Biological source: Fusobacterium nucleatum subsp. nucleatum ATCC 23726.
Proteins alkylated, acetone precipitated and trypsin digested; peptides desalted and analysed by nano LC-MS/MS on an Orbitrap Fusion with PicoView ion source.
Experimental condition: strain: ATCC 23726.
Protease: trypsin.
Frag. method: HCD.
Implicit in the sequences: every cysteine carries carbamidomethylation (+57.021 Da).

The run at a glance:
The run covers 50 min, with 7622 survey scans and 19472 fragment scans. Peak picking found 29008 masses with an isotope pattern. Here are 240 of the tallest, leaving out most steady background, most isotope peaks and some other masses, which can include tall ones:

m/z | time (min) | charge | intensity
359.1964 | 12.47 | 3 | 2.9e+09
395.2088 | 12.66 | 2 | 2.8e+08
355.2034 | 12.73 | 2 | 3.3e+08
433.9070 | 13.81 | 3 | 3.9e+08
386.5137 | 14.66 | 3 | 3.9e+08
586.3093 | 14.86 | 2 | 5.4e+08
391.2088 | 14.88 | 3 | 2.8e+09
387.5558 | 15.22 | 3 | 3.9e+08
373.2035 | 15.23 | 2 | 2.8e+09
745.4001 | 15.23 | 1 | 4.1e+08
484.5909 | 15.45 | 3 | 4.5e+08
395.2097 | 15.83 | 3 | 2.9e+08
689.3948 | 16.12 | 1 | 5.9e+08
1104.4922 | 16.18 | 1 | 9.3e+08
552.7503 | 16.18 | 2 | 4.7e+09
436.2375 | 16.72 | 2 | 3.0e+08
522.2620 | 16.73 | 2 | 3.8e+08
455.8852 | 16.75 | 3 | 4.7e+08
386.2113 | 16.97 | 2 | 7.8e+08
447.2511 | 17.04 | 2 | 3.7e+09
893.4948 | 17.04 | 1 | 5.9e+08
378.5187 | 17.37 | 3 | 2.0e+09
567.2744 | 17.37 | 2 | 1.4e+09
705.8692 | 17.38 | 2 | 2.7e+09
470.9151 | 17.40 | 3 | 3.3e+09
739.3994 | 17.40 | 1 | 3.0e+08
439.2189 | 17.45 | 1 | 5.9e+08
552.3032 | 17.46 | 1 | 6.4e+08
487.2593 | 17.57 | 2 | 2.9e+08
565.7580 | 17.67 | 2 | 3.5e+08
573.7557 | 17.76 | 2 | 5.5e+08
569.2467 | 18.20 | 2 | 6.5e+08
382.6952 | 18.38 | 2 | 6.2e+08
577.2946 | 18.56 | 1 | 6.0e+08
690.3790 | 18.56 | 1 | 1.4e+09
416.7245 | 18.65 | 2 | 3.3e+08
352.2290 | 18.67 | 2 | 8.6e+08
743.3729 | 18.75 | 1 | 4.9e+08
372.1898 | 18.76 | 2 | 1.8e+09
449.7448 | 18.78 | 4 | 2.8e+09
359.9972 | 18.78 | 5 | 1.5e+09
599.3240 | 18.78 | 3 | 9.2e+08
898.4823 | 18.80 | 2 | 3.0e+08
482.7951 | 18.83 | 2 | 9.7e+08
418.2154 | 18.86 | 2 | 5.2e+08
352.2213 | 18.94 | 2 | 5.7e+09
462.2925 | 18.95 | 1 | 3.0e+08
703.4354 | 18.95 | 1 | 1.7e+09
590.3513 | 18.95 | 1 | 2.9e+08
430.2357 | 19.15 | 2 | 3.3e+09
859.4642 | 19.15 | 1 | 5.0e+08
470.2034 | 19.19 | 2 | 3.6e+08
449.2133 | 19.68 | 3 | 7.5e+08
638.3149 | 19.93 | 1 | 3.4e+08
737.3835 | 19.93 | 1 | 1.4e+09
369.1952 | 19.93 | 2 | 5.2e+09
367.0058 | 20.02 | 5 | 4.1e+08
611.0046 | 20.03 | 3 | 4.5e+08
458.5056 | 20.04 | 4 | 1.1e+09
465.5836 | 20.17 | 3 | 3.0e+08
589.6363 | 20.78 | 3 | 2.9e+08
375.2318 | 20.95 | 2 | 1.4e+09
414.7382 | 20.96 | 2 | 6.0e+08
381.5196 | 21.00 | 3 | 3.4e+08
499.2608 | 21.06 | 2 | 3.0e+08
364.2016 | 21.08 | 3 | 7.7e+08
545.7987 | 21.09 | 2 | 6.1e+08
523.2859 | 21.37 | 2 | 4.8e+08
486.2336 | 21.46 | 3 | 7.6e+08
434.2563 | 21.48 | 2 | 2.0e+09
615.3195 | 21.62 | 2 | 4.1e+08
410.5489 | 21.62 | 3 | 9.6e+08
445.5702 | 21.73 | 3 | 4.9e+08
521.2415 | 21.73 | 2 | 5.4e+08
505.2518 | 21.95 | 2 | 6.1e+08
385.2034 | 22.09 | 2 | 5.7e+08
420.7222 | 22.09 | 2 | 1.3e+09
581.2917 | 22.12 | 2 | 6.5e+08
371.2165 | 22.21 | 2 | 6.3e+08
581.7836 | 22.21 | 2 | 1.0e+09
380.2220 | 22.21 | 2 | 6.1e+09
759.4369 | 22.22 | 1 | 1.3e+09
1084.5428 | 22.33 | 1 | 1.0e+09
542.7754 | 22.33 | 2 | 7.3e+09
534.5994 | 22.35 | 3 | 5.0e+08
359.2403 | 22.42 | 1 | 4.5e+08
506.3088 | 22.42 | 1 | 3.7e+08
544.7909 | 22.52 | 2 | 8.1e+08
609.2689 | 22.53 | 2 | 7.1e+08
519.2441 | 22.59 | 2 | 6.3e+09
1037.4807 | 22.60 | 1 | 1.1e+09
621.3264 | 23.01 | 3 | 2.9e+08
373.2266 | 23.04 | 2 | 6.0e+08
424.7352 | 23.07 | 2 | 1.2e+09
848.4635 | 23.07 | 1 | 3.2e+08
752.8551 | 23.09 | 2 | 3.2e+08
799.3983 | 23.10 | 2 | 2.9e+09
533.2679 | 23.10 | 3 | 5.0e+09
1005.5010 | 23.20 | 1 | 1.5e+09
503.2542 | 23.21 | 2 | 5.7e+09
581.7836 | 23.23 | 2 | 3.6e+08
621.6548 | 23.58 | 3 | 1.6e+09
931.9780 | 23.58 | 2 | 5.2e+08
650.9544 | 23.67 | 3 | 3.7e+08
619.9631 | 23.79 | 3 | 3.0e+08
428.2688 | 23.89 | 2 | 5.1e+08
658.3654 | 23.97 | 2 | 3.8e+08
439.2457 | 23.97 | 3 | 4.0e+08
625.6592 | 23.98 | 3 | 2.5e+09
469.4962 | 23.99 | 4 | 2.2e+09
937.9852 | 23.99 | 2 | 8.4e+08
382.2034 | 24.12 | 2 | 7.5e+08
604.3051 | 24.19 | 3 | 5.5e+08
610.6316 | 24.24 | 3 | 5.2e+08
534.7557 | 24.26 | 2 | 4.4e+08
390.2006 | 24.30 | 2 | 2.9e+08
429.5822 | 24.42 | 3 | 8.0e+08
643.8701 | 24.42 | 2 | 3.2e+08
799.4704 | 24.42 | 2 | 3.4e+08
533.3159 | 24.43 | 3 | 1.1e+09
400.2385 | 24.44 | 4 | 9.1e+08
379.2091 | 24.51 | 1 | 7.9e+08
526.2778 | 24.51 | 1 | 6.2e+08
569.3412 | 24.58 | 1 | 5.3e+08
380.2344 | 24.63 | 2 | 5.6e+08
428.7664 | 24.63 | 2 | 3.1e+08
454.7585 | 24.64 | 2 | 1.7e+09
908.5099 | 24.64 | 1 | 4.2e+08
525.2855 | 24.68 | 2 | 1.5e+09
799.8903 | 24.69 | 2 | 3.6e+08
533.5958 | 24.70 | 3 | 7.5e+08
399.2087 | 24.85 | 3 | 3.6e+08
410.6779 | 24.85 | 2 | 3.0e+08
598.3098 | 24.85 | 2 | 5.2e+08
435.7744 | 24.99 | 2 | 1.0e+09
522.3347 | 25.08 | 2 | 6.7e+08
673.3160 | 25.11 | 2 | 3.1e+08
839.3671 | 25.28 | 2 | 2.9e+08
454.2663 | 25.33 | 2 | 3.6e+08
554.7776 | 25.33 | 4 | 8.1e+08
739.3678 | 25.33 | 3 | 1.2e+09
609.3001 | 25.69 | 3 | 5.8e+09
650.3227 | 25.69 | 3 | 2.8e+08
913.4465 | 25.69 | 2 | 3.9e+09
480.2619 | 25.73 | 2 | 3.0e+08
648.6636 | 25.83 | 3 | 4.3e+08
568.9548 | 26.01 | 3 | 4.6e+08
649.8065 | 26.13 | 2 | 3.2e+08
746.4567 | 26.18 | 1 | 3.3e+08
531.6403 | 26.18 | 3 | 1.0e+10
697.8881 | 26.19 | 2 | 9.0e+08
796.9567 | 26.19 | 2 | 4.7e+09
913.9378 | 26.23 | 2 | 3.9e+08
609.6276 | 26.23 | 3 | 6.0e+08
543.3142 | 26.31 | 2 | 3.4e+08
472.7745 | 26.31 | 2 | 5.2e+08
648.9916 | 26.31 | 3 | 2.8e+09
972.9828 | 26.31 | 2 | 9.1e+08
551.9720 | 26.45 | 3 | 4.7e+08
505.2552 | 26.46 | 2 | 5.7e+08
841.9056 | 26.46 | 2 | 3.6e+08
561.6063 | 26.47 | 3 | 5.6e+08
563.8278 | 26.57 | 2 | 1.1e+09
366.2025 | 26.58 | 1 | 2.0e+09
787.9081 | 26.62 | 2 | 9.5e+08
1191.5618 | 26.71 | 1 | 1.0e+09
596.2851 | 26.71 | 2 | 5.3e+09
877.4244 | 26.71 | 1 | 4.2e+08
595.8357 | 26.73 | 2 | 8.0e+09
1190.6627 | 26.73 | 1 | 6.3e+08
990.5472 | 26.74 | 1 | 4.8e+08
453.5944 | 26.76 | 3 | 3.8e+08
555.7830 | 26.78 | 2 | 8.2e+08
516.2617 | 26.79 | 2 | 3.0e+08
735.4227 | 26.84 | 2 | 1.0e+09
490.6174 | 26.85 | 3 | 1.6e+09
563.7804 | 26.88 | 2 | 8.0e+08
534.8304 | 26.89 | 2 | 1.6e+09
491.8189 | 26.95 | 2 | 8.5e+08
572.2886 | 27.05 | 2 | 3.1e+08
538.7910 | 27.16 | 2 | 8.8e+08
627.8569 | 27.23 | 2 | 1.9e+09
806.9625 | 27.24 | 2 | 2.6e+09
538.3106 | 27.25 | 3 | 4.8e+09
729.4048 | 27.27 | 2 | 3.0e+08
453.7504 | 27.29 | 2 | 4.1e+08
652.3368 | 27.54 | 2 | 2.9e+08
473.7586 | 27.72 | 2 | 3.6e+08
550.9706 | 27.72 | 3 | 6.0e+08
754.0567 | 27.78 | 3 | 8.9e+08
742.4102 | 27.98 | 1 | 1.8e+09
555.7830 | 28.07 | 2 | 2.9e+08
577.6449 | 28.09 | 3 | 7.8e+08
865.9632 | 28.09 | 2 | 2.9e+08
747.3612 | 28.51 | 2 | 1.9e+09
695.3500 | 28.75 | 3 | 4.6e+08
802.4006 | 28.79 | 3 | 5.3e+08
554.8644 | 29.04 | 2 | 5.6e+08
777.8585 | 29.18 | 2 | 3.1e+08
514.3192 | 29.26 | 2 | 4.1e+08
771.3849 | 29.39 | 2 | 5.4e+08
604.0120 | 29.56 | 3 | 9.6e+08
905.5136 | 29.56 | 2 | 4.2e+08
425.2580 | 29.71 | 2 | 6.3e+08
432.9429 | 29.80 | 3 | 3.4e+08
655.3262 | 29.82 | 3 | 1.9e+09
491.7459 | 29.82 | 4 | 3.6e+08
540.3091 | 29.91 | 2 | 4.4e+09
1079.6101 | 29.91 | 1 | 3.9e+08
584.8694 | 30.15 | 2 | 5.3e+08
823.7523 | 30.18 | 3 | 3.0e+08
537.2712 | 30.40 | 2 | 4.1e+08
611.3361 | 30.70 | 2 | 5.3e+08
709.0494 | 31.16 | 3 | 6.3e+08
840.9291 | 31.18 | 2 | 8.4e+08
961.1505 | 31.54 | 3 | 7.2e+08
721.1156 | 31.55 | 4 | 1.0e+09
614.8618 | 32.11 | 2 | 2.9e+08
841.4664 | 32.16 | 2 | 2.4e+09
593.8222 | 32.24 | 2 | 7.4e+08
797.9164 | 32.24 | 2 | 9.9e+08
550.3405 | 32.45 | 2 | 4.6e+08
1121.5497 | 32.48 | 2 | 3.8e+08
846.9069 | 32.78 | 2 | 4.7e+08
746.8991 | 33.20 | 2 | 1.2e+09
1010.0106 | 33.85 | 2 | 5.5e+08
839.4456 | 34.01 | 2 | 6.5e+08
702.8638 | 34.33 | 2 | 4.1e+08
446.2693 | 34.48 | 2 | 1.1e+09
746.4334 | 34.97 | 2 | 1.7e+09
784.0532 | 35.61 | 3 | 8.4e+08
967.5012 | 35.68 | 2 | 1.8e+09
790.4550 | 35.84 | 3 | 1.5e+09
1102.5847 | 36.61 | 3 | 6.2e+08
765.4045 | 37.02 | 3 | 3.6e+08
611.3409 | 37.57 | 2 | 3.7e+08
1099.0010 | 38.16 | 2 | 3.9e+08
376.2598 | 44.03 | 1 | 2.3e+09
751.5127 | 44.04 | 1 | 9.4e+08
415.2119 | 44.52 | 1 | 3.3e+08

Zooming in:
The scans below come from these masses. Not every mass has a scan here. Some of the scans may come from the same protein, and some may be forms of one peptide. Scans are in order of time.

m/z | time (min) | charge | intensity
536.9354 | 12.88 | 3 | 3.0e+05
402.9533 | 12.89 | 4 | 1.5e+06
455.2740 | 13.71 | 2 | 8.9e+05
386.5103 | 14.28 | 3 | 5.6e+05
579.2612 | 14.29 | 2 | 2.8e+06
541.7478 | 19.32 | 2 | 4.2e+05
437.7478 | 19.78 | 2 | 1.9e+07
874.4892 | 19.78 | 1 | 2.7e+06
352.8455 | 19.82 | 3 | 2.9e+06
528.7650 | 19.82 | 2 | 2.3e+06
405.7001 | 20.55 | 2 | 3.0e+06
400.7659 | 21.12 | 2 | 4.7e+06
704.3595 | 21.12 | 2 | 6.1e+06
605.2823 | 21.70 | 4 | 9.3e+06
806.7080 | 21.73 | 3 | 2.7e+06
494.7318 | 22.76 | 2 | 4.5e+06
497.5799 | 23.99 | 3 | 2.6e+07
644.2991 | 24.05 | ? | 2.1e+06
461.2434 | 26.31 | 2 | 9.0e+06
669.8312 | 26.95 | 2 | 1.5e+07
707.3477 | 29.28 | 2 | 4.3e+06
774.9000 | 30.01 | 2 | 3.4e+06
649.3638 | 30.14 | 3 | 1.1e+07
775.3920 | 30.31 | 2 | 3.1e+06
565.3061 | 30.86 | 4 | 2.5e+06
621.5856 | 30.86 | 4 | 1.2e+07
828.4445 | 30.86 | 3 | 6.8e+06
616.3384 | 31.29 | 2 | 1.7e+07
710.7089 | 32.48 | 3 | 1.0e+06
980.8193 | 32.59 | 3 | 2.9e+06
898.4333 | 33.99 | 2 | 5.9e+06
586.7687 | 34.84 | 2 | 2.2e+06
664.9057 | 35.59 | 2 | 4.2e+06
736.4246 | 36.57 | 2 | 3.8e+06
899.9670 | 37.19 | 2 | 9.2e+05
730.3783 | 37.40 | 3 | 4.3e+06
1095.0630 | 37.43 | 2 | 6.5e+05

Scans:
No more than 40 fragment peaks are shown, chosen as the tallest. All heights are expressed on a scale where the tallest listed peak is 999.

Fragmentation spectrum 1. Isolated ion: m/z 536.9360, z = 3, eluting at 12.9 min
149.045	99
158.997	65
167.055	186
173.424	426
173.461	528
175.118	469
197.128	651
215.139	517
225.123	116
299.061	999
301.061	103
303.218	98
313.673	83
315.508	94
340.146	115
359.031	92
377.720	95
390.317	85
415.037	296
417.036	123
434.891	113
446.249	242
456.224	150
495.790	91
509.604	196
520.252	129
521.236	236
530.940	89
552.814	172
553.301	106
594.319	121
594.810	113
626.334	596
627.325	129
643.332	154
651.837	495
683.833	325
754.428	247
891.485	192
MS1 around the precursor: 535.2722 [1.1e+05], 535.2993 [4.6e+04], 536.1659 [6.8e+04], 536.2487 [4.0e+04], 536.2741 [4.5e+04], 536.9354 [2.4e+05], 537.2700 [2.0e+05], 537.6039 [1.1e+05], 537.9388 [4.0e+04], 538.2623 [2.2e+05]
Peaks accounted for: {"y1": 175.118, "a2": 215.139, "b2-18": 225.123, "y2": 303.218, "y5^2+": 313.673, "b3-18": 340.146, "y6^2+": 377.720, "y7^2+": 446.249, "y11^3+": 456.224, "y8^2+": 495.790, "prec-18^3+": 530.940, "y9^2+": 552.814, "y5": 626.334, "y11-64^2+": 651.837, "y11^2+": 683.833, "y6": 754.428, "y7": 891.485}
Rank 1: EIDM(ox)NVHKGEHKR
Match probability: 99%
From: glutamate formimidoyltransferase (ftcD, D5RBK0)

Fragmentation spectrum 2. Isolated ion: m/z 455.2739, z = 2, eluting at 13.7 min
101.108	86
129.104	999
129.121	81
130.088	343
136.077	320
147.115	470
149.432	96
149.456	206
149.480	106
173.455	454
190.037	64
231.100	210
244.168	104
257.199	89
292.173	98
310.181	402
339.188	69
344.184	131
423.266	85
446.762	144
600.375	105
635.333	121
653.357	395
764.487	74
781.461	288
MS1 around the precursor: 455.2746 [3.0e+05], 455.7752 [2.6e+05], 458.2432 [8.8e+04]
Peaks accounted for: {"a1": 101.108, "y1-18": 129.104, "y1-17": 130.088, "imm Y": 136.077, "y1": 147.115, "internal TE": 231.100, "b2": 257.199, "b5-17^2+": 292.173, "y2": 310.181, "internal TEI": 344.184, "y3": 423.266, "prec-17^2+": 446.762, "b5": 600.375, "y5-18": 635.333, "y5": 653.357, "y6": 781.461}
Rank 1: KKTEIYK
Match probability: 98%
From: Met-10+ like-protein (HMPREF0397_0168, D5RAD3)

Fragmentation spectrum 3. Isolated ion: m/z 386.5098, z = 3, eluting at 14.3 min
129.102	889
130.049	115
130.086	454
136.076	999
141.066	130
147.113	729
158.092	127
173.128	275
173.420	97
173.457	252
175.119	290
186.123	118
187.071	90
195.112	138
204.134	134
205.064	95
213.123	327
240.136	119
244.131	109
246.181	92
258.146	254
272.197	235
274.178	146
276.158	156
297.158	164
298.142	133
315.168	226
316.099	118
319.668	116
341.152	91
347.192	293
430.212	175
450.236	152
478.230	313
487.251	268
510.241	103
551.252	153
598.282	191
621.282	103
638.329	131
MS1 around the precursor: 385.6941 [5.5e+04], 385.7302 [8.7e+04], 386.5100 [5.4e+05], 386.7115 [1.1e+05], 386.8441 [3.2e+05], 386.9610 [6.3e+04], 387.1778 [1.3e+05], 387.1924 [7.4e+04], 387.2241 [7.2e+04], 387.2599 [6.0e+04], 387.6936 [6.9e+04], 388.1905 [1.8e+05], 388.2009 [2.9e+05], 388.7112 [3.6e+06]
Peaks accounted for: {"y1-18": 129.102, "y1-17": 130.086, "imm Y": 136.076, "y1": 147.113, "b2": 186.123, "internal GE": 187.071, "internal GM(ox)": 205.064, "y2-18": 258.146, "y2": 276.158, "b3-18": 297.158, "b3-17": 298.142, "b3": 315.168, "y3": 347.192, "a4": 450.236, "b4": 478.230, "y5-64": 487.251, "y5": 551.252}
Rank 1: KGEYEGM(ox)AEK
Match probability: 99%
From: glutamate formimidoyltransferase (ftcD, D5RBK0)

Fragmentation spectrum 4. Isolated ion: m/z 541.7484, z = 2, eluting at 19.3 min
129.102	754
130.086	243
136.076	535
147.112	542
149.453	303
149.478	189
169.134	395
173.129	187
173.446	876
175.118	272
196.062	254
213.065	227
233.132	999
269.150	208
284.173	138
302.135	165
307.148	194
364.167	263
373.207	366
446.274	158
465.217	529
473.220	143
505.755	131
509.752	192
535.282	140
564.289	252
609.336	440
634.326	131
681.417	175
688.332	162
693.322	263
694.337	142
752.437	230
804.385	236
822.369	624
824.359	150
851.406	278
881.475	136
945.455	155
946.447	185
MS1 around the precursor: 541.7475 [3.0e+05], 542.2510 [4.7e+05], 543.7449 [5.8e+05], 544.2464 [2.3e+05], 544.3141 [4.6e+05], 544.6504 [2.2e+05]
Peaks accounted for: {"y1-18": 129.102, "y1-17": 130.086, "y1": 147.112, "a2": 233.132, "y2": 307.148, "y3": 364.167, "y4": 465.217, "prec-64^2+": 509.752, "y5": 564.289, "y6": 693.322, "y7": 822.369}
Rank 1: M(ox)IEEVTGCK
Match probability: 99%
From: GTPase HflX (hflX, D5RDR1)

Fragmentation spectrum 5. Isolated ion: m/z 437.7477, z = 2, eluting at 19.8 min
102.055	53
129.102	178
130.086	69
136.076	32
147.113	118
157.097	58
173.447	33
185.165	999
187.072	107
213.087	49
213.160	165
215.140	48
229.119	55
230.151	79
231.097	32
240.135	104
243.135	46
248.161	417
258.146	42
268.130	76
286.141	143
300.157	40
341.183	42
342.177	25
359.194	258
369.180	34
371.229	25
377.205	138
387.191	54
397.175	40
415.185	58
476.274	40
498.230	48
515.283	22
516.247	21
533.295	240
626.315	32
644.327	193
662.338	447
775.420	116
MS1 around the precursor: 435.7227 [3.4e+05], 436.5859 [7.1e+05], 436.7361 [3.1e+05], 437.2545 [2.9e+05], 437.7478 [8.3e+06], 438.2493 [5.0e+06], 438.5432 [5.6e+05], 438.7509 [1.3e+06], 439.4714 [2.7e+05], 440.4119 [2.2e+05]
Peaks accounted for: {"imm E": 102.055, "y1-18": 129.102, "y1-17": 130.086, "y1": 147.113, "internal GV": 157.097, "a2": 185.165, "internal EG": 187.072, "internal ET-18": 213.087, "b2": 213.160, "internal IE-28": 215.140, "internal VE": 229.119, "y2-18": 230.151, "internal ET": 231.097, "internal IE": 243.135, "y2": 248.161, "y5-18^2+": 258.146, "internal EGV-18": 268.130, "internal EGV": 286.141, "internal IEG": 300.157, "y3-18": 359.194, "y3": 377.205, "internal GVET": 387.191, "internal EGVE": 415.185, "y4": 476.274, "y5-18": 515.283, "y5": 533.295, "y6-18": 644.327, "y6": 662.338, "y7": 775.420}
Rank 1: VIEGVETK
Match probability: 99%
From: Met-10+ like-protein (HMPREF0397_0168, D5RAD3)

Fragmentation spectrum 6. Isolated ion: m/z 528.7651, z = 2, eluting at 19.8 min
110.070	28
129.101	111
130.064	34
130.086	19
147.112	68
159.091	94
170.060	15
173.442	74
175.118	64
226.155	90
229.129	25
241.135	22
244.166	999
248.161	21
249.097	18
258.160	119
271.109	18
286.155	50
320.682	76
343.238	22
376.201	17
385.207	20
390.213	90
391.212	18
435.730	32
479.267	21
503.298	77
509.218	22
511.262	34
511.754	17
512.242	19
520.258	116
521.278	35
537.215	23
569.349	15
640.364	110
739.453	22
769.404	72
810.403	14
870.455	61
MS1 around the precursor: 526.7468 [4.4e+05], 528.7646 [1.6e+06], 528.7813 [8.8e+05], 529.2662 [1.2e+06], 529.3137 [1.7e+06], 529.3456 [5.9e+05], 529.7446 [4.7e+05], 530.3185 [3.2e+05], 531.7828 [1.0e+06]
Peaks accounted for: {"imm H": 110.070, "imm W": 159.091, "y1": 175.118, "y5^2+": 320.682, "y6-18^2+": 376.201, "y6^2+": 385.207, "y3": 390.213, "y7^2+": 435.730, "y4": 503.298, "prec-17^2+": 520.258, "y5": 640.364, "y6": 769.404, "y7": 870.455}
Rank 1: WTEHITNR
Match probability: 99%
From: Heptosyltransferase (HMPREF0397_0426, D5RB41)

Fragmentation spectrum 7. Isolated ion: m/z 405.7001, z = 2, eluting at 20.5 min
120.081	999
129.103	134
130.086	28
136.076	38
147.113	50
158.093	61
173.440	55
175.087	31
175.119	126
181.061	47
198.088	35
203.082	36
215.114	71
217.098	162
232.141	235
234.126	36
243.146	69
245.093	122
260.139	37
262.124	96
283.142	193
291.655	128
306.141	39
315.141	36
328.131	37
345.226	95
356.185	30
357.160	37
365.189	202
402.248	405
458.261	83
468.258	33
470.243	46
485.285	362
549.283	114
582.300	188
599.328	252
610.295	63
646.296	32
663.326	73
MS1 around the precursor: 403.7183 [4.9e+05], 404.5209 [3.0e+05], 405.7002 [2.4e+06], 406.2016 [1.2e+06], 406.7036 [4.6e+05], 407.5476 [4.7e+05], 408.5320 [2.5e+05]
Peaks accounted for: {"imm F": 120.081, "y1-17": 158.093, "y1": 175.119, "y2-17": 215.114, "y2": 232.141, "a2": 234.126, "b2-17": 245.093, "y3": 345.226, "y4": 402.248, "y5-64": 485.285, "y5": 549.283, "y6-64": 599.328, "y6-17": 646.296, "y6": 663.326}
Rank 1: FNM(ox)GLGR
Match probability: 99%
From: Heptosyltransferase (HMPREF0397_0426, D5RB41)

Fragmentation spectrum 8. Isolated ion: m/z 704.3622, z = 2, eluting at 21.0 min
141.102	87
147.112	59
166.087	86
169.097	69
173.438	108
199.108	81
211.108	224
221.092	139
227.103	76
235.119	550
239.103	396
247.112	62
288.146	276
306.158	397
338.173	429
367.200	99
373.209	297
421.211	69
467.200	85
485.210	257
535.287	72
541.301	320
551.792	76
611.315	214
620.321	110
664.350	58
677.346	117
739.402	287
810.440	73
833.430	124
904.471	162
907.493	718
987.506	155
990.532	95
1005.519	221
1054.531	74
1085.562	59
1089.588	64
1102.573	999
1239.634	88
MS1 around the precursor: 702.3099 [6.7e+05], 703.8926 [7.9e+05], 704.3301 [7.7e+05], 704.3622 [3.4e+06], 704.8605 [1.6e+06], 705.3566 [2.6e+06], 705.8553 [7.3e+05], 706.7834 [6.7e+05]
Peaks accounted for: {"a2": 141.102, "b2": 169.097, "b3-18": 288.146, "b3": 306.158, "y11^2+": 551.792, "y12-18^2+": 611.315, "y12^2+": 620.321, "y6": 677.346, "y8": 833.430, "y9": 904.471, "y10-18": 987.506, "y10": 1005.519, "y11": 1102.573, "y12": 1239.634}
Rank 1: APHPTAGVTAIGCR
Match probability: 90%
From: glutamate formimidoyltransferase (ftcD, D5RBK0)

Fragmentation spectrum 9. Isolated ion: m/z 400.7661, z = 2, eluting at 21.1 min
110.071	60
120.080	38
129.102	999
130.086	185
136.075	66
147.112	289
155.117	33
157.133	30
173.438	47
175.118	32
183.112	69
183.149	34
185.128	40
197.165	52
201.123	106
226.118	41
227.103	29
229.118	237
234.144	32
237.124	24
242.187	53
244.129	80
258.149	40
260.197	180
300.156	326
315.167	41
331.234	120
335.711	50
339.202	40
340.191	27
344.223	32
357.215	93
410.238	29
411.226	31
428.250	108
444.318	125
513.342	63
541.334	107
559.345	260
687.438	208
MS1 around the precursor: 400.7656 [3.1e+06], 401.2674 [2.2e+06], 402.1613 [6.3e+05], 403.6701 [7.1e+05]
Peaks accounted for: {"y1-18": 129.102, "y1-17": 130.086, "y1": 147.112, "b2": 242.187, "y2": 260.197, "internal DLA": 300.156, "y3": 331.234, "y6-17^2+": 335.711, "b3-18": 339.202, "y6^2+": 344.223, "b3": 357.215, "internal KDLA": 428.250, "y4": 444.318, "a5": 513.342, "b5": 541.334, "y5": 559.345, "y6": 687.438}
Rank 1: IKDLALK
Match probability: 98%
From: Heptosyltransferase (HMPREF0397_0426, D5RB41)

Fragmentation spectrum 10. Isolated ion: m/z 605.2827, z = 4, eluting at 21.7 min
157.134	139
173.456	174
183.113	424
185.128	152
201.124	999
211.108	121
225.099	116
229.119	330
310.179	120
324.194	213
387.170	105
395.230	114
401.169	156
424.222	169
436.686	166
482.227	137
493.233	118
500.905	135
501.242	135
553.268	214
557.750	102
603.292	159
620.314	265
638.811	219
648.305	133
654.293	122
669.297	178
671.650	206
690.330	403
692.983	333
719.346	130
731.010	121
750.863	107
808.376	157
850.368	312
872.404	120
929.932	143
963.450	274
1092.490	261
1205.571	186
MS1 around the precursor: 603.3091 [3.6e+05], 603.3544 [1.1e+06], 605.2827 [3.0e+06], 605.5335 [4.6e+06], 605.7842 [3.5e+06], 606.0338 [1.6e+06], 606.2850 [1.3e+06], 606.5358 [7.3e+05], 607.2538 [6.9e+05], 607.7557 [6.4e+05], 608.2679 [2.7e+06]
Peaks accounted for: {"a2": 201.124, "b2-18": 211.108, "internal SH": 225.099, "b2": 229.119, "y2": 310.179, "b3-18": 324.194, "b4-18": 395.230, "y3": 424.222, "y7^2+": 482.227, "y12^3+": 500.905, "y12^3+ isotope": 501.242, "y4": 553.268, "y9^2+": 603.292, "y10^2+": 638.811, "y16^3+": 669.297, "y5": 690.330, "y17^3+": 692.983, "b13-18^2+": 719.346, "y12^2+": 750.863, "y13^2+": 808.376, "y6": 850.368, "y14^2+": 872.404, "y15^2+": 929.932, "y7": 963.450, "y8": 1092.490, "y9": 1205.571}
Rank 1: EVIAM(ox)DKDSHALELCHENYK
Match probability: 99%
From: Met-10+ like-protein (HMPREF0397_0168, D5RAD3)

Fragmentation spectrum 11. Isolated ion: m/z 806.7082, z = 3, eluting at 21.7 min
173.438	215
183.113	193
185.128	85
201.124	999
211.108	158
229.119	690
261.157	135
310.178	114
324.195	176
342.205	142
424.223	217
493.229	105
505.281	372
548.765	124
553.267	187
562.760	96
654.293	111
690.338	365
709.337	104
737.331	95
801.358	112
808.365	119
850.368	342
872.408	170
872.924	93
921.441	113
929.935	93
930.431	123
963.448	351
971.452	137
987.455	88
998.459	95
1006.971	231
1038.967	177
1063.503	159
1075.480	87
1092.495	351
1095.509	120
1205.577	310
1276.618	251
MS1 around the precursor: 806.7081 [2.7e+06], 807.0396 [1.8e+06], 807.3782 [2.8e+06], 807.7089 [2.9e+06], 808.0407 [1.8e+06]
The same neutral mass as scan 10, in a different charge state and at about the same time. The peaks in common include scan 10's y5, y6, y7, y8, y9, y13^2+, y14^2+ and y15^2+.
Peaks accounted for: {"internal IA": 185.128, "a2": 201.124, "b2-18": 211.108, "b2": 229.119, "y2": 310.178, "b3-18": 324.195, "b3": 342.205, "y3": 424.223, "y4": 553.267, "b10-18^2+": 562.760, "y5": 690.338, "y13^2+": 808.365, "y6": 850.368, "y14^2+": 872.408, "y15^2+": 929.935, "y15^2+ isotope": 930.431, "y7": 963.448, "b9-18": 987.455, "y17-64^2+": 1006.971, "y17^2+": 1038.967, "y8-17": 1075.480, "y8": 1092.495, "y18^2+": 1095.509, "y9": 1205.577, "y10": 1276.618}
Rank 1: EVIAM(ox)DKDSHALELCHENYK
Match probability: 99%
From: Met-10+ like-protein (HMPREF0397_0168, D5RAD3)

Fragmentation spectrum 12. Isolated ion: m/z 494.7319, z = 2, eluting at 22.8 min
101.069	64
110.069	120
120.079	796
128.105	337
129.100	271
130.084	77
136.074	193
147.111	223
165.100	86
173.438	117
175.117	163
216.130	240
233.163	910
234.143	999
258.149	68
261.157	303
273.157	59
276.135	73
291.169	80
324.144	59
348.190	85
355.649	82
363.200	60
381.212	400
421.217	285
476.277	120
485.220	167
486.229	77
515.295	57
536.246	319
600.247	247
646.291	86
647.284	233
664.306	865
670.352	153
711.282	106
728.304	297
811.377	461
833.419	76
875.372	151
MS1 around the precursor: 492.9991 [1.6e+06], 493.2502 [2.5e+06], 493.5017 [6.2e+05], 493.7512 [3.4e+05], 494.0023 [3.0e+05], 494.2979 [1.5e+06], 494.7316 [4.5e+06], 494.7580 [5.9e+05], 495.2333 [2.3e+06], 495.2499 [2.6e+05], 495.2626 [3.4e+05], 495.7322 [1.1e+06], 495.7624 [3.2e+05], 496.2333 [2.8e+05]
Peaks accounted for: {"imm F": 120.079, "imm Y": 136.074, "y1": 175.117, "a2": 233.163, "b2": 261.157, "y5-18^2+": 355.649, "y3-64": 421.217, "y3": 485.220, "b4-18": 486.229, "y4-64": 536.246, "y4": 600.247, "y5-64": 664.306, "y5-17": 711.282, "y5": 728.304, "y6-64": 811.377, "y6": 875.372}
Rank 1: IFQDYM(ox)R
Match probability: 99%
From: Heptosyltransferase (HMPREF0397_0426, D5RB41)

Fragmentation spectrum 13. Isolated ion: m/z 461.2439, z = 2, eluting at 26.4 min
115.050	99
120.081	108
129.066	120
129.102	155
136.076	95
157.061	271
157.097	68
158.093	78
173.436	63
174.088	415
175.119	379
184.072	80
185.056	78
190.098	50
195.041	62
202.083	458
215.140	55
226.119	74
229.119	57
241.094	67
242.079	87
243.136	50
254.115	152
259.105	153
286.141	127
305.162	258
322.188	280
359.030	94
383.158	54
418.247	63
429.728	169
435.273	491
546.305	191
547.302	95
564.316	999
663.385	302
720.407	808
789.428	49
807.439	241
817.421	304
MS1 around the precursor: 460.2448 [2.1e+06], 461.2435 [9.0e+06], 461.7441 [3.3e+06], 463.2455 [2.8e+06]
Peaks accounted for: {"imm F": 120.081, "internal GV-28": 129.102, "internal GV": 157.097, "y1-17": 158.093, "a2": 174.088, "y1": 175.119, "b2-18": 184.072, "b2-17": 185.056, "b2": 202.083, "internal EI-28": 215.140, "internal VE": 229.119, "b3-18": 241.094, "b3-17": 242.079, "internal EI": 243.136, "b3": 259.105, "internal GVE": 286.141, "y2-17": 305.162, "y2": 322.188, "y3-17": 418.247, "y3": 435.273, "y4-18": 546.305, "y4": 564.316, "y5": 663.385, "y6": 720.407, "y7-18": 789.428, "y7": 807.439}
Rank 1: NSGVEIFR
Match probability: 99%
From: Met-10+ like-protein (HMPREF0397_0168, D5RAD3)

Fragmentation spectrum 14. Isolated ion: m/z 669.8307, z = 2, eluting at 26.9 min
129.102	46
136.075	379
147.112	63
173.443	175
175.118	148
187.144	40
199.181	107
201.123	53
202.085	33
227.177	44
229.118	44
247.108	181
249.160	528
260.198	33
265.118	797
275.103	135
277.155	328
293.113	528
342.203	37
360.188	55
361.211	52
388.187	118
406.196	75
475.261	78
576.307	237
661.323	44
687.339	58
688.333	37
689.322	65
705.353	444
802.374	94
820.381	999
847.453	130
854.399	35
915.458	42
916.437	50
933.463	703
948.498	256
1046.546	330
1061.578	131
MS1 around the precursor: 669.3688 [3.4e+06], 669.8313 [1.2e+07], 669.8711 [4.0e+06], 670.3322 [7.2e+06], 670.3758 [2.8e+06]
Peaks accounted for: {"imm Y": 136.075, "y1": 175.118, "internal LL-28": 199.181, "internal LD-28": 201.123, "internal LL": 227.177, "internal LD": 229.118, "internal YL-28": 249.160, "a2": 265.118, "b2-18": 275.103, "internal YL": 277.155, "b2": 293.113, "internal LLD": 342.203, "b3-18": 388.187, "b3": 406.196, "y4": 475.261, "y5": 576.307, "prec-17^2+": 661.323, "y6-18": 687.339, "y6-17": 688.333, "y6": 705.353, "y7-18": 802.374, "y7": 820.381, "y8-18": 915.458, "y8-17": 916.437, "y8": 933.463, "y9": 1046.546}
Rank 1: EYLLDETNSVR
Match probability: 99%
From: Met-10+ like-protein (HMPREF0397_0168, D5RAD3)

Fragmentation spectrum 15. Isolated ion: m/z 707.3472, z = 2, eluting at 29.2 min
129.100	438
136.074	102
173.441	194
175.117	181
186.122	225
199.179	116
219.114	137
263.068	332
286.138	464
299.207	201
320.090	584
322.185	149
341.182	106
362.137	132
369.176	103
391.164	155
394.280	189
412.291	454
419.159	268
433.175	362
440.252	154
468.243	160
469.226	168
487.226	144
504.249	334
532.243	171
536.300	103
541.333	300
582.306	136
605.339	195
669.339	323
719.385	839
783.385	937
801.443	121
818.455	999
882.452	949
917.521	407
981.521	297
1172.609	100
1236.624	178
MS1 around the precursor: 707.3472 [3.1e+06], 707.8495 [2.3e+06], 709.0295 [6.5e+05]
Peaks accounted for: {"y1": 175.117, "b3": 286.138, "internal GDM(ox)": 320.090, "y2": 322.185, "internal DM(ox)V": 362.137, "b4-64": 369.176, "internal GDM(ox)V": 419.159, "b4": 433.175, "b5-64": 468.243, "y3": 469.226, "a5": 504.249, "b5": 532.243, "y4": 582.306, "y5-64": 605.339, "y5": 669.339, "y6-64": 719.385, "y6": 783.385, "y7-64": 818.455, "y7": 882.452, "y8-64": 917.521, "y8": 981.521}
Rank 1: IGDM(ox)VVNSLM(ox)FR
Match probability: 99%
From: Heptosyltransferase (HMPREF0397_0426, D5RB41)

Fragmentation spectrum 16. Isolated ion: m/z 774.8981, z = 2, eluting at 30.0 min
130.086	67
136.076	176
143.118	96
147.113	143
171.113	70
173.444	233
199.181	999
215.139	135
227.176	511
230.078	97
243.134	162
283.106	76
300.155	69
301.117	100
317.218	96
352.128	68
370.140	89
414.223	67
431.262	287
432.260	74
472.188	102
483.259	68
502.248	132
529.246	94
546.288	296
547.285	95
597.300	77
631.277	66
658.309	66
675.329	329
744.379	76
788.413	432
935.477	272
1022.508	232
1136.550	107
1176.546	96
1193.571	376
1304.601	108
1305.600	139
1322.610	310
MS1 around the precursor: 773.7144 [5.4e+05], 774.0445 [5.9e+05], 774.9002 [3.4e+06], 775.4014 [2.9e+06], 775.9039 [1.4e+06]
Peaks accounted for: {"y1-17": 130.086, "internal GI-28": 143.118, "y1": 147.113, "internal GI": 171.113, "a2": 199.181, "internal LE-28": 215.139, "b2": 227.176, "internal DN": 230.078, "internal LE": 243.134, "internal LEG": 300.155, "y3": 317.218, "y4": 431.262, "y5": 546.288, "y11^2+": 597.300, "y6-17": 658.309, "y6": 675.329, "y7": 788.413, "y8": 935.477, "y9": 1022.508, "y10": 1136.550, "y11-17": 1176.546, "y11": 1193.571, "y12-18": 1304.601, "y12-17": 1305.600, "y12": 1322.610}
Rank 1: ILEGNSFLEDNGIK
Match probability: 99%
From: Heptosyltransferase (HMPREF0397_0426, D5RB41)

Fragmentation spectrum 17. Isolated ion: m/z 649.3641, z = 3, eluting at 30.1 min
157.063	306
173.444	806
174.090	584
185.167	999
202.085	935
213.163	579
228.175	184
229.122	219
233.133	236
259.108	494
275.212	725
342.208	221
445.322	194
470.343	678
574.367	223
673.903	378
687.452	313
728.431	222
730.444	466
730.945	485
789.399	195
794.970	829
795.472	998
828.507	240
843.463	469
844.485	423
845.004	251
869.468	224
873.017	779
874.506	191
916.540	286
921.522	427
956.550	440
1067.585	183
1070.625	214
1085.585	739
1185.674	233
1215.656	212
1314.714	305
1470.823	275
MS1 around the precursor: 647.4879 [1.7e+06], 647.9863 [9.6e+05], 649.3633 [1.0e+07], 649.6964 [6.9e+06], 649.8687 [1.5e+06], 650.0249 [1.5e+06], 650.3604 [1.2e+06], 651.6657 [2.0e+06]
Peaks accounted for: {"a2": 174.090, "b2": 202.085, "b3": 259.108, "y2": 275.212, "internal VEI": 342.208, "y4": 445.322, "y5": 574.367, "y11^2+": 673.903, "y6": 687.452, "y12^2+": 730.444, "y12^2+ isotope": 730.945, "y13^2+": 794.970, "y13^2+ isotope": 795.472, "y15^2+": 873.017, "y16^2+": 916.540}
Rank 1: NSGVEIFRQDIIEAVKK
Match probability: 99%
From: Met-10+ like-protein (HMPREF0397_0168, D5RAD3)

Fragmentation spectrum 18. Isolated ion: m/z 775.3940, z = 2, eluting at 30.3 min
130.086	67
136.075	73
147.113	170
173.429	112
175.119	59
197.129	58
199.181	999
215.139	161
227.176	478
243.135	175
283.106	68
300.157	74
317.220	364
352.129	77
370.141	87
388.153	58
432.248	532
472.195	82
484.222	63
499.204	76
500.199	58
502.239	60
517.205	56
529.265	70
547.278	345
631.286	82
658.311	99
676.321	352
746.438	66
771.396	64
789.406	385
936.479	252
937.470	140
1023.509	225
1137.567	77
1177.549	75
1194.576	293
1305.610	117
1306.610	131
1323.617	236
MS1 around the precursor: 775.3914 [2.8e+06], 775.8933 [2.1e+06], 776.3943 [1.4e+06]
Compared with scan 16, the neutral mass is about 0.99 Da heavier. The peaks in common include scan 16's b2, y1 and y3. Shifted by that mass: that scan's y4 to 432.248, y5 to 547.278, y6 to 676.321, y7 to 789.406, y8 to 936.479.
Peaks accounted for: {"y1-17": 130.086, "y1": 147.113, "a2": 199.181, "internal LE-28": 215.139, "b2": 227.176, "internal LE": 243.135, "internal LEG": 300.157, "y3": 317.220, "internal EGNS": 388.153, "y4": 432.248, "y5-18": 529.265, "y5": 547.278, "y6-18": 658.311, "y6": 676.321, "y7-18": 771.396, "y7": 789.406, "y8": 936.479, "y9": 1023.509, "y11-17": 1177.549, "y11": 1194.576, "y12-18": 1305.610, "y12-18 isotope": 1306.610, "y12": 1323.617}
Rank 1: ILEGNSFLEDN(deam)GIK
Match probability: 99%
From: Heptosyltransferase (HMPREF0397_0426, D5RB41)

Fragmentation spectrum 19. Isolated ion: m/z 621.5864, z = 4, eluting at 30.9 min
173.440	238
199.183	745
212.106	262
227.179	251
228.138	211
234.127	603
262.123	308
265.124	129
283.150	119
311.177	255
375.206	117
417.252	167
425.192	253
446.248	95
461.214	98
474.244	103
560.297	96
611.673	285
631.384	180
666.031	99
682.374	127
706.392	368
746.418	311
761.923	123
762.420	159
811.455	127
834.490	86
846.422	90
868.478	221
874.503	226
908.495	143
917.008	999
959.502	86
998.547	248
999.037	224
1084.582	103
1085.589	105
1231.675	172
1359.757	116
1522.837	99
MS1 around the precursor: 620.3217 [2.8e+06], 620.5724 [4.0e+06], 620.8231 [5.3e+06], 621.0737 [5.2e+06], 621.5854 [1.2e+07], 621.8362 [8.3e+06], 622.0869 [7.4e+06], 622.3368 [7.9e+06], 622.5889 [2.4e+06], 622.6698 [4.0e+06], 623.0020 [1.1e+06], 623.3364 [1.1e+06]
Peaks accounted for: {"a2": 199.183, "internal PN": 212.106, "b2": 227.179, "internal LN": 228.138, "internal NF-28": 234.127, "internal NF": 262.123, "internal PNV": 311.177, "internal LNF": 375.206, "y4": 417.252, "internal NFY": 425.192, "internal YPNV": 474.244, "y16^3+": 611.673, "y6": 631.384, "y17^3+": 666.031, "y7": 746.418, "y13^2+": 761.923, "y13^2+ isotope": 762.420, "y14^2+": 811.455, "y15^2+": 868.478, "y8": 874.503, "y16-17^2+": 908.495, "y16^2+": 917.008, "y17^2+": 998.547, "y11": 1231.675, "y12": 1359.757, "y13": 1522.837}
Rank 1: ILNFYPNVYKDEIKDTIGNVK
Match probability: 99%
From: Met-10+ like-protein (HMPREF0397_0168, D5RAD3)

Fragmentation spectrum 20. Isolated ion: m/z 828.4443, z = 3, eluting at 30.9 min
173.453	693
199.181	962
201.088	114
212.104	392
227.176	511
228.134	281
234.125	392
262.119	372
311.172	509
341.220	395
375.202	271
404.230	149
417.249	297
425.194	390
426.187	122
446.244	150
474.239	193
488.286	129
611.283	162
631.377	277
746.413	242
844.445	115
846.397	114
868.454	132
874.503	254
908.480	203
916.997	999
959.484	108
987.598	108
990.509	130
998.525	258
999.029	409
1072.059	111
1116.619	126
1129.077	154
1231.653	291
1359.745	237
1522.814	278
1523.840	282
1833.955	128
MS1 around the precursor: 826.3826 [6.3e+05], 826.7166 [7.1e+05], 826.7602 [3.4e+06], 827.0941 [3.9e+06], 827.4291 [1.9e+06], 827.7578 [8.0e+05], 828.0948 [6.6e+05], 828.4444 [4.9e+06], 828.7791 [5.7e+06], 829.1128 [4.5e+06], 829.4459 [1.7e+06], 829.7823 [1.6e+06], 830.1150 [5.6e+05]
Same neutral mass as scan 19, in a different charge state and at about the same time. Shared peaks include that scan's y6, y7, y8, y11, y12, y13, y16^2+ and y17^2+.
Peaks accounted for: {"a2": 199.181, "internal PN": 212.104, "b2": 227.176, "internal LN": 228.134, "internal NF-28": 234.125, "internal NF": 262.119, "internal PNV": 311.172, "b3": 341.220, "internal LNF": 375.202, "y4": 417.249, "internal YPNV": 474.239, "b4": 488.286, "y6": 631.377, "y7": 746.413, "b7-18": 844.445, "y15^2+": 868.454, "y8": 874.503, "y16-17^2+": 908.480, "y16^2+": 916.997, "y9": 987.598, "y17^2+": 998.525, "y17^2+ isotope": 999.029, "y18^2+": 1072.059, "y10": 1116.619, "y19^2+": 1129.077, "y11": 1231.653, "y12": 1359.745, "y13": 1522.814}
Rank 1: ILNFYPNVYKDEIKDTIGNVK
Match probability: 99%
From: Met-10+ like-protein (HMPREF0397_0168, D5RAD3)

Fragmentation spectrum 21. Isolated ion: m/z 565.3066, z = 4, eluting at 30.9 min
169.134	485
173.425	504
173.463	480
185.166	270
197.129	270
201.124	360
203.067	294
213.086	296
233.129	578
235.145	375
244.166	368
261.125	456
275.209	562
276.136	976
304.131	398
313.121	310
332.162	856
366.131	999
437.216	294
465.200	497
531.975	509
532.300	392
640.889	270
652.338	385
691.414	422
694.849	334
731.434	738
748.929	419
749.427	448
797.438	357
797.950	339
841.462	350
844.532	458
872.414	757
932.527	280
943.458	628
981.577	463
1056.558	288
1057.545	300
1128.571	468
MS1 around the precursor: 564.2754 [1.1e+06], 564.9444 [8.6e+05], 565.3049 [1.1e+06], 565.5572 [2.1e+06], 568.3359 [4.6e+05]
Peaks accounted for: {"b2": 203.067, "y2": 275.209, "b3": 366.131, "b4": 465.200, "y15^3+": 531.975, "y12^2+": 640.889, "y13^2+": 691.414, "y7": 731.434, "y14^2+": 748.929, "y14^2+ isotope": 749.427, "y8": 844.532, "y9": 981.577, "b20^2+": 1056.558}
Rank 1: SDYVISPDTSIVHIASALNKK
Match probability: 99%
From: Heptosyltransferase (HMPREF0397_0426, D5RB41)

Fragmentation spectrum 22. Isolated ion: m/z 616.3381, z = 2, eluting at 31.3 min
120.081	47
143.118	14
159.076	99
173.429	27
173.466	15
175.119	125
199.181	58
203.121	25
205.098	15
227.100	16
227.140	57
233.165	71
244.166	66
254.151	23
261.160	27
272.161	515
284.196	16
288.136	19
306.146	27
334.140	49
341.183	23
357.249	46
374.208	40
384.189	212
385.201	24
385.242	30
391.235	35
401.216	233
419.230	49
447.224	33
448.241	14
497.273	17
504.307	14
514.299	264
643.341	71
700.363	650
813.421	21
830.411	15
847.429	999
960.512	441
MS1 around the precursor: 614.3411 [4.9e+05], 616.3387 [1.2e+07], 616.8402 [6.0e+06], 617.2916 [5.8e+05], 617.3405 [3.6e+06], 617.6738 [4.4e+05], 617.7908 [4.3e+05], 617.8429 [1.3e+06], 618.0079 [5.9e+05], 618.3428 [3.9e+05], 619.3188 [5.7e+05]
Peaks accounted for: {"imm F": 120.081, "b2": 159.076, "y1": 175.119, "internal FG": 205.098, "internal IF-28": 233.165, "a3": 244.166, "b3-18": 254.151, "internal IF": 261.160, "b3": 272.161, "internal GII": 284.196, "internal FGE": 334.140, "a4": 357.249, "y3-17": 384.189, "b4": 385.242, "y3": 401.216, "internal IFGE": 447.224, "y4-17": 497.273, "y4": 514.299, "y5": 643.341, "y6": 700.363, "y7-17": 830.411, "y7": 847.429, "y8": 960.512}
Rank 1: TGIIFGEIPER
Match probability: 99%
From: Met-10+ like-protein (HMPREF0397_0168, D5RAD3)

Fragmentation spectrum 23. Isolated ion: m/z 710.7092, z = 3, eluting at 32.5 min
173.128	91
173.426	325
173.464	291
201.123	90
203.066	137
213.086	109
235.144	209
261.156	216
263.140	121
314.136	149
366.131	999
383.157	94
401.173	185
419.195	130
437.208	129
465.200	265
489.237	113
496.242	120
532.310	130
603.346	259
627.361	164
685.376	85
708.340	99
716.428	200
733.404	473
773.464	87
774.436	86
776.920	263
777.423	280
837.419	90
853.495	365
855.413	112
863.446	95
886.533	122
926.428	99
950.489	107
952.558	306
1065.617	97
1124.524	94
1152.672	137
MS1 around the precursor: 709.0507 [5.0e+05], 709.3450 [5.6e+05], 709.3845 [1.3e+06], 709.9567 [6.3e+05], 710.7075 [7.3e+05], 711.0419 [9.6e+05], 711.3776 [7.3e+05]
Against scan 21, this peptide measures about 128.09 Da lighter. Recurring here: that scan's b2, b3 and b4. Shifted by that mass, divided by the ion's charge: scan 21's y7 to 603.346 (y6 here), y8 to 716.428 (y7 here), y9 to 853.495 (y8 here), y13^2+ to 627.361 (y12^2+ here).
Peaks accounted for: {"internal IS-28": 173.128, "internal IS": 201.123, "b2": 203.066, "internal PD": 213.086, "internal YV-28": 235.144, "y2": 261.156, "internal YV": 263.140, "internal PDT": 314.136, "b3": 366.131, "b4": 465.200, "y5": 532.310, "y6": 603.346, "y12^2+": 627.361, "y7": 716.428, "y14^2+": 733.404, "y15^2+": 776.920, "y15^2+ isotope": 777.423, "y8": 853.495, "y9": 952.558, "y11": 1152.672}
Rank 1: SDYVISPDTSIVHIASALNK
Match probability: 99%
From: Heptosyltransferase (HMPREF0397_0426, D5RB41)

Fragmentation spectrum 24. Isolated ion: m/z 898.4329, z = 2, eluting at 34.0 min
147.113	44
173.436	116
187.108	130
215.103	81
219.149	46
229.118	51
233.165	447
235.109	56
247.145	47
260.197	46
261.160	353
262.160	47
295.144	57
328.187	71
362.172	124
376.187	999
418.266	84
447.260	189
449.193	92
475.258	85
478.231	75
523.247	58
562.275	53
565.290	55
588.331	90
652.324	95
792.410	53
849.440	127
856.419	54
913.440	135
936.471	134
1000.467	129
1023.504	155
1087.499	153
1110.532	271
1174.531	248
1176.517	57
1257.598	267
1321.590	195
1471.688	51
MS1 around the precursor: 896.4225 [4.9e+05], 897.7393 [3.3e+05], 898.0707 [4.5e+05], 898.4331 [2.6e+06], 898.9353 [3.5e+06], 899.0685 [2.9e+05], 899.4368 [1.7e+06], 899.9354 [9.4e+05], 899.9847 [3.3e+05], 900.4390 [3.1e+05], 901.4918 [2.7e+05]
Peaks accounted for: {"y1": 147.113, "internal DV-28": 187.108, "internal DV": 215.103, "internal LD": 229.118, "a2": 233.165, "y2": 260.197, "b2": 261.160, "internal LDV": 328.187, "internal DVF": 362.172, "b3": 376.187, "y4": 418.266, "a4": 447.260, "b4": 475.258, "y5": 565.290, "y6-64": 588.331, "y6": 652.324, "y9-64": 849.440, "y8": 856.419, "y9": 913.440, "y10-64": 936.471, "y10": 1000.467, "y11-64": 1023.504, "y11": 1087.499, "y12-64": 1110.532, "y12": 1174.531, "y13-64": 1257.598, "y13": 1321.590}
Rank 1: FLDVFSSSGGFSM(ox)SALK
Match probability: 99%
From: Met-10+ like-protein (HMPREF0397_0168, D5RAD3)

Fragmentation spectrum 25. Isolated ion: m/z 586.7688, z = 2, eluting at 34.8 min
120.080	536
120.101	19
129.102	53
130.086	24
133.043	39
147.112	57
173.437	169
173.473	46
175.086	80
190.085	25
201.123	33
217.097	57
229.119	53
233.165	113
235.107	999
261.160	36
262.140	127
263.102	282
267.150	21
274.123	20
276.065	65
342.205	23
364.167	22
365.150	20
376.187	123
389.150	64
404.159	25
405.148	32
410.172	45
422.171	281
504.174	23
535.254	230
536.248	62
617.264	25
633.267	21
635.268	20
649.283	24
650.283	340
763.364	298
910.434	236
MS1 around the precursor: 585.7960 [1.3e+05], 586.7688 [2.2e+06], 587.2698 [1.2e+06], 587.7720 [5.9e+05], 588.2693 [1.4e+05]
Peaks accounted for: {"imm F": 120.080, "y1-18": 129.102, "y1-17": 130.086, "imm C(cam)": 133.043, "y1": 147.112, "internal LD-28": 201.123, "internal LD": 229.119, "internal FL-28": 233.165, "a2": 235.107, "internal FL": 261.160, "y2": 262.140, "b2": 263.102, "internal LC": 274.123, "internal CD": 276.065, "internal LDL": 342.205, "internal FLD": 376.187, "internal DLC": 389.150, "y3-18": 404.159, "y3-17": 405.148, "b3": 410.172, "y3": 422.171, "internal DLCD": 504.174, "y4": 535.254, "y5": 650.283, "y6": 763.364, "y7": 910.434}
Rank 1: DFFLDLCDK
Match probability: 99%
From: Met-10+ like-protein (HMPREF0397_0168, D5RAD3)

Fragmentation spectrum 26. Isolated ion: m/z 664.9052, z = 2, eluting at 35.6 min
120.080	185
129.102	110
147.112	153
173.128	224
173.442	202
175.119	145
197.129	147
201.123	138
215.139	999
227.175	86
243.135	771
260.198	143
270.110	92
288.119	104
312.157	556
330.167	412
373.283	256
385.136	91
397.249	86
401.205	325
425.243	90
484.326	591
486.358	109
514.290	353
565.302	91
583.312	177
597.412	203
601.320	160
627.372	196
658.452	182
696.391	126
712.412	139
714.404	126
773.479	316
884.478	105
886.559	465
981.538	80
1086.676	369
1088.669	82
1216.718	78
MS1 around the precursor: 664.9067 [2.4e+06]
Peaks accounted for: {"y1-18": 129.102, "y1": 147.112, "internal SI-28": 173.128, "internal SI": 201.123, "a2": 215.139, "internal IL": 227.175, "b2": 243.135, "y2": 260.198, "internal DTA-18": 270.110, "internal DTA": 288.119, "b3-18": 312.157, "b3": 330.167, "y3": 373.283, "internal LDTA": 401.205, "b4-18": 425.243, "y6": 658.452, "y7": 773.479, "y8": 886.559, "y10": 1086.676}
Rank 1: IESILDTAILIK
Match probability: 99%
From: Heptosyltransferase (HMPREF0397_0426, D5RB41)

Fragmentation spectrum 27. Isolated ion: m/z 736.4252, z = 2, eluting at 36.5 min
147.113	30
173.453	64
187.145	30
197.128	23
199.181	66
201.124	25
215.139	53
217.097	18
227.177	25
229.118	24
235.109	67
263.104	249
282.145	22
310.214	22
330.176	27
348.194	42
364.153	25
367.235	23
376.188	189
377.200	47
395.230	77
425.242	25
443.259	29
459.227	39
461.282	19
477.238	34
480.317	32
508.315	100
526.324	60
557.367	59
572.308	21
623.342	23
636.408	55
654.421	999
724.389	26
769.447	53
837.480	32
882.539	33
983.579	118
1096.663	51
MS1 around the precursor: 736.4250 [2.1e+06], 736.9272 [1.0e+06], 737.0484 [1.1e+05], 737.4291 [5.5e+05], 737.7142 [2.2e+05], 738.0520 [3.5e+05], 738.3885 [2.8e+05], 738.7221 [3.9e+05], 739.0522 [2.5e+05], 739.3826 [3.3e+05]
Peaks accounted for: {"y1": 147.113, "internal IT-28": 187.145, "internal IT-18": 197.128, "internal II-28": 199.181, "internal SL": 201.124, "internal IT": 215.139, "internal II": 227.177, "internal DI": 229.118, "a2": 235.109, "b2": 263.104, "internal PPS": 282.145, "a3": 348.194, "b3": 376.188, "internal PPSL": 395.230, "internal PPSLI": 508.315, "y5": 557.367, "b5-18": 572.308, "y6-18": 636.408, "y6": 654.421, "y7": 769.447, "y8": 882.539, "y9": 983.579, "y10": 1096.663}
Rank 1: FDIITLDPPSLIK
Match probability: 99%
From: Met-10+ like-protein (HMPREF0397_0168, D5RAD3)

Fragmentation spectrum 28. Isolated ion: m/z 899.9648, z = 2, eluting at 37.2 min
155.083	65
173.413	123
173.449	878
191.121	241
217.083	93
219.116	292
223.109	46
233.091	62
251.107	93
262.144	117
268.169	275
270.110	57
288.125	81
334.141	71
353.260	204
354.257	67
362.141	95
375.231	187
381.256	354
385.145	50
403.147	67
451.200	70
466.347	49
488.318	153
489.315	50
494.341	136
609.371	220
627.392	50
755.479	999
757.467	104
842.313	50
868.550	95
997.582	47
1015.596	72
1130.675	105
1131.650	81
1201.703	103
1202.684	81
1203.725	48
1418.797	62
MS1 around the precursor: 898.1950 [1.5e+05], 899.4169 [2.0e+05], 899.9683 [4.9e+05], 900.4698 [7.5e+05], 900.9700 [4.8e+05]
Peaks accounted for: {"a2": 191.121, "b2": 219.116, "y2": 262.144, "internal IPG": 268.169, "internal SEA": 288.125, "y3": 375.231, "internal IPGL": 381.256, "b4-18": 451.200, "y4": 488.318, "internal PGLII": 494.341, "internal PGLIID": 609.371, "y7": 755.479, "y10": 1130.675, "y11": 1201.703}
Rank 1: AFYSEADFIPGLIIDK
Match probability: 90%
From: Met-10+ like-protein (HMPREF0397_0168, D5RAD3)

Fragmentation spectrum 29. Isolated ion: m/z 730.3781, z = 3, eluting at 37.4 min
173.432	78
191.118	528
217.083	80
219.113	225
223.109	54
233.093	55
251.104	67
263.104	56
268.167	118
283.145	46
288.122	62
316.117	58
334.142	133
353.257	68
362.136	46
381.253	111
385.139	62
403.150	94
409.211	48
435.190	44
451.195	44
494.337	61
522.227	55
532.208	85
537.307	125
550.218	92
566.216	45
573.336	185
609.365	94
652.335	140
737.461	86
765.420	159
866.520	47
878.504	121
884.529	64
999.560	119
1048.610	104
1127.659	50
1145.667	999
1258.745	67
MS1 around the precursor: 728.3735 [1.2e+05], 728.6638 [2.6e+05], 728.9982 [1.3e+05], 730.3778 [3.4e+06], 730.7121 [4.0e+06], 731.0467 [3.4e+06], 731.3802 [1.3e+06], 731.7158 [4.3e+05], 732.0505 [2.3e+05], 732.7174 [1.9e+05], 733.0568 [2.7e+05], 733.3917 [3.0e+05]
Against scan 28, this peptide measures about 390.20 Da heavier. Recurring here: scan 28's b2. Shifted by that mass: scan 28's y2 to 652.335 (y5 here), y3 to 765.420 (y6 here), y4 to 878.504 (y7 here), y7 to 1145.667 (y10 here).
Peaks accounted for: {"a2": 191.118, "internal SE": 217.083, "b2": 219.113, "internal YS-28": 223.109, "internal YS-18": 233.093, "internal YS": 251.104, "internal DF": 263.104, "internal IPG": 268.167, "internal SEA": 288.122, "internal EAD": 316.117, "internal ADF": 334.142, "internal IPGL": 381.253, "internal SEAD": 403.150, "y3": 409.211, "internal PGLII": 494.337, "y4": 537.307, "y10^2+": 573.336, "internal PGLIID": 609.365, "y5": 652.335, "y6": 765.420, "y7": 878.504, "y9": 1048.610, "y10-18": 1127.659, "y10": 1145.667, "y11": 1258.745}
Rank 1: AFYSEADFIPGLIIDKFDK
Match probability: 99%
From: Met-10+ like-protein (HMPREF0397_0168, D5RAD3)

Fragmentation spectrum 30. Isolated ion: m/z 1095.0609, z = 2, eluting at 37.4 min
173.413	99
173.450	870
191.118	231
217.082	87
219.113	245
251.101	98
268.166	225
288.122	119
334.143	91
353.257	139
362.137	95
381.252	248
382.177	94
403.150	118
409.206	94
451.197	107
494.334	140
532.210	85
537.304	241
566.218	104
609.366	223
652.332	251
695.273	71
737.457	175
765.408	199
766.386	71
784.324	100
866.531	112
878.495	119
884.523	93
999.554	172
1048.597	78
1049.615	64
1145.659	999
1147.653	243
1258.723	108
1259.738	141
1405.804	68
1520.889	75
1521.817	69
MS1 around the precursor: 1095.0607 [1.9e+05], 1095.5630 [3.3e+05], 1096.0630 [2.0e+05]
Same neutral mass as scan 29, at another charge and at about the same time. Shared peaks include that scan's y3, y4, y5, y6, y7, y9, y10 and y11.
Peaks accounted for: {"a2": 191.118, "internal SE": 217.082, "b2": 219.113, "internal YS": 251.101, "internal IPG": 268.166, "internal IPGL": 381.252, "b3": 382.177, "y3": 409.206, "b4-18": 451.197, "internal PGLII": 494.334, "y4": 537.304, "y5": 652.332, "y6": 765.408, "b7": 784.324, "y7": 878.495, "y9": 1048.597, "y10": 1145.659, "y11": 1258.723, "y12": 1405.804}
Rank 1: AFYSEADFIPGLIIDKFDK
Match probability: 99%
From: Met-10+ like-protein (HMPREF0397_0168, D5RAD3)

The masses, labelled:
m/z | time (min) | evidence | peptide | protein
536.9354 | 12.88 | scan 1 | EIDM(ox)NVHKGEHKR | ftcD
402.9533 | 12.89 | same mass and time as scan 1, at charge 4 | EIDM(ox)NVHKGEHKR | ftcD
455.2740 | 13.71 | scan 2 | KKTEIYK | Met-10+ like-protein (D5RAD3)
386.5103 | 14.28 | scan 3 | KGEYEGM(ox)AEK | ftcD
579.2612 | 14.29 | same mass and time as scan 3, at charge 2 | KGEYEGM(ox)AEK | ftcD
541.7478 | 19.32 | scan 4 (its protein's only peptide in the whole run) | M(ox)IEEVTGCK | hflX (rests on one peptide)
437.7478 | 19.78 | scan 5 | VIEGVETK | Met-10+ like-protein (D5RAD3)
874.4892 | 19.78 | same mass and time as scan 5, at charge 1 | VIEGVETK | Met-10+ like-protein (D5RAD3)
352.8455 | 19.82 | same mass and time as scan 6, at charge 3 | WTEHITNR | Heptosyltransferase (D5RB41)
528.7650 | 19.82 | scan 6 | WTEHITNR | Heptosyltransferase (D5RB41)
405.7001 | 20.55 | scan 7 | FNM(ox)GLGR | Heptosyltransferase (D5RB41)
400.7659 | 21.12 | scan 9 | IKDLALK | Heptosyltransferase (D5RB41)
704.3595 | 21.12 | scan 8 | APHPTAGVTAIGCR | ftcD
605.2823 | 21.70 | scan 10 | EVIAM(ox)DKDSHALELCHENYK | Met-10+ like-protein (D5RAD3)
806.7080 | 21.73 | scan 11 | EVIAM(ox)DKDSHALELCHENYK | Met-10+ like-protein (D5RAD3)
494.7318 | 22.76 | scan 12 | IFQDYM(ox)R | Heptosyltransferase (D5RB41)
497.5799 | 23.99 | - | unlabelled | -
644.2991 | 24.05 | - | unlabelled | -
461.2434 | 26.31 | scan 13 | NSGVEIFR | Met-10+ like-protein (D5RAD3)
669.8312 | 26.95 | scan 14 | EYLLDETNSVR | Met-10+ like-protein (D5RAD3)
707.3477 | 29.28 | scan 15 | IGDM(ox)VVNSLM(ox)FR | Heptosyltransferase (D5RB41)
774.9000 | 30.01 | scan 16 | ILEGNSFLEDNGIK | Heptosyltransferase (D5RB41)
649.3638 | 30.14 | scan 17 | NSGVEIFRQDIIEAVKK | Met-10+ like-protein (D5RAD3)
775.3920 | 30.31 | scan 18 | ILEGNSFLEDN(deam)GIK | Heptosyltransferase (D5RB41)
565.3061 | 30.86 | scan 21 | SDYVISPDTSIVHIASALNKK | Heptosyltransferase (D5RB41)
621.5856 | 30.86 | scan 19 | ILNFYPNVYKDEIKDTIGNVK | Met-10+ like-protein (D5RAD3)
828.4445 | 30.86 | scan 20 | ILNFYPNVYKDEIKDTIGNVK | Met-10+ like-protein (D5RAD3)
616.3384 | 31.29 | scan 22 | TGIIFGEIPER | Met-10+ like-protein (D5RAD3)
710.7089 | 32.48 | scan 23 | SDYVISPDTSIVHIASALNK | Heptosyltransferase (D5RB41)
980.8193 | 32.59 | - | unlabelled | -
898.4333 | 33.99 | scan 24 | FLDVFSSSGGFSM(ox)SALK | Met-10+ like-protein (D5RAD3)
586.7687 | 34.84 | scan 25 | DFFLDLCDK | Met-10+ like-protein (D5RAD3)
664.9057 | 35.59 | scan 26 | IESILDTAILIK | Heptosyltransferase (D5RB41)
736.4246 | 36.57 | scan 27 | FDIITLDPPSLIK | Met-10+ like-protein (D5RAD3)
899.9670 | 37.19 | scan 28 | AFYSEADFIPGLIIDK | Met-10+ like-protein (D5RAD3)
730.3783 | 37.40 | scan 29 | AFYSEADFIPGLIIDKFDK | Met-10+ like-protein (D5RAD3)
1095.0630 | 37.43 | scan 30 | AFYSEADFIPGLIIDKFDK | Met-10+ like-protein (D5RAD3)

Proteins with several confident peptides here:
- Scans 1, 3 and 8: 3 peptides of glutamate formimidoyltransferase (ftcD, D5RBK0). These scans cover residues 72-84, 143-152 and 166-179 of its 321 residues.
- Scans 2, 5, 10, 11, 13, 14, 17, 19, 20, 22, 24, 25, 27, 28, 29 and 30: 13 peptides of Met-10+ like-protein (HMPREF0397_0168, D5RAD3). These scans cover residues 14-34, 89-118, 126-142, 159-177, 220-236, 241-260, 289-308 and 311-319 of its 393 residues.
- Scans 6, 7, 9, 12, 15, 16, 18, 21, 23 and 26: 9 peptides of Heptosyltransferase (HMPREF0397_0426, D5RB41). These scans cover residues 11-17, 36-49, 60-71, 113-119, 150-156, 174-181, 283-294 and 296-316 of its 379 residues.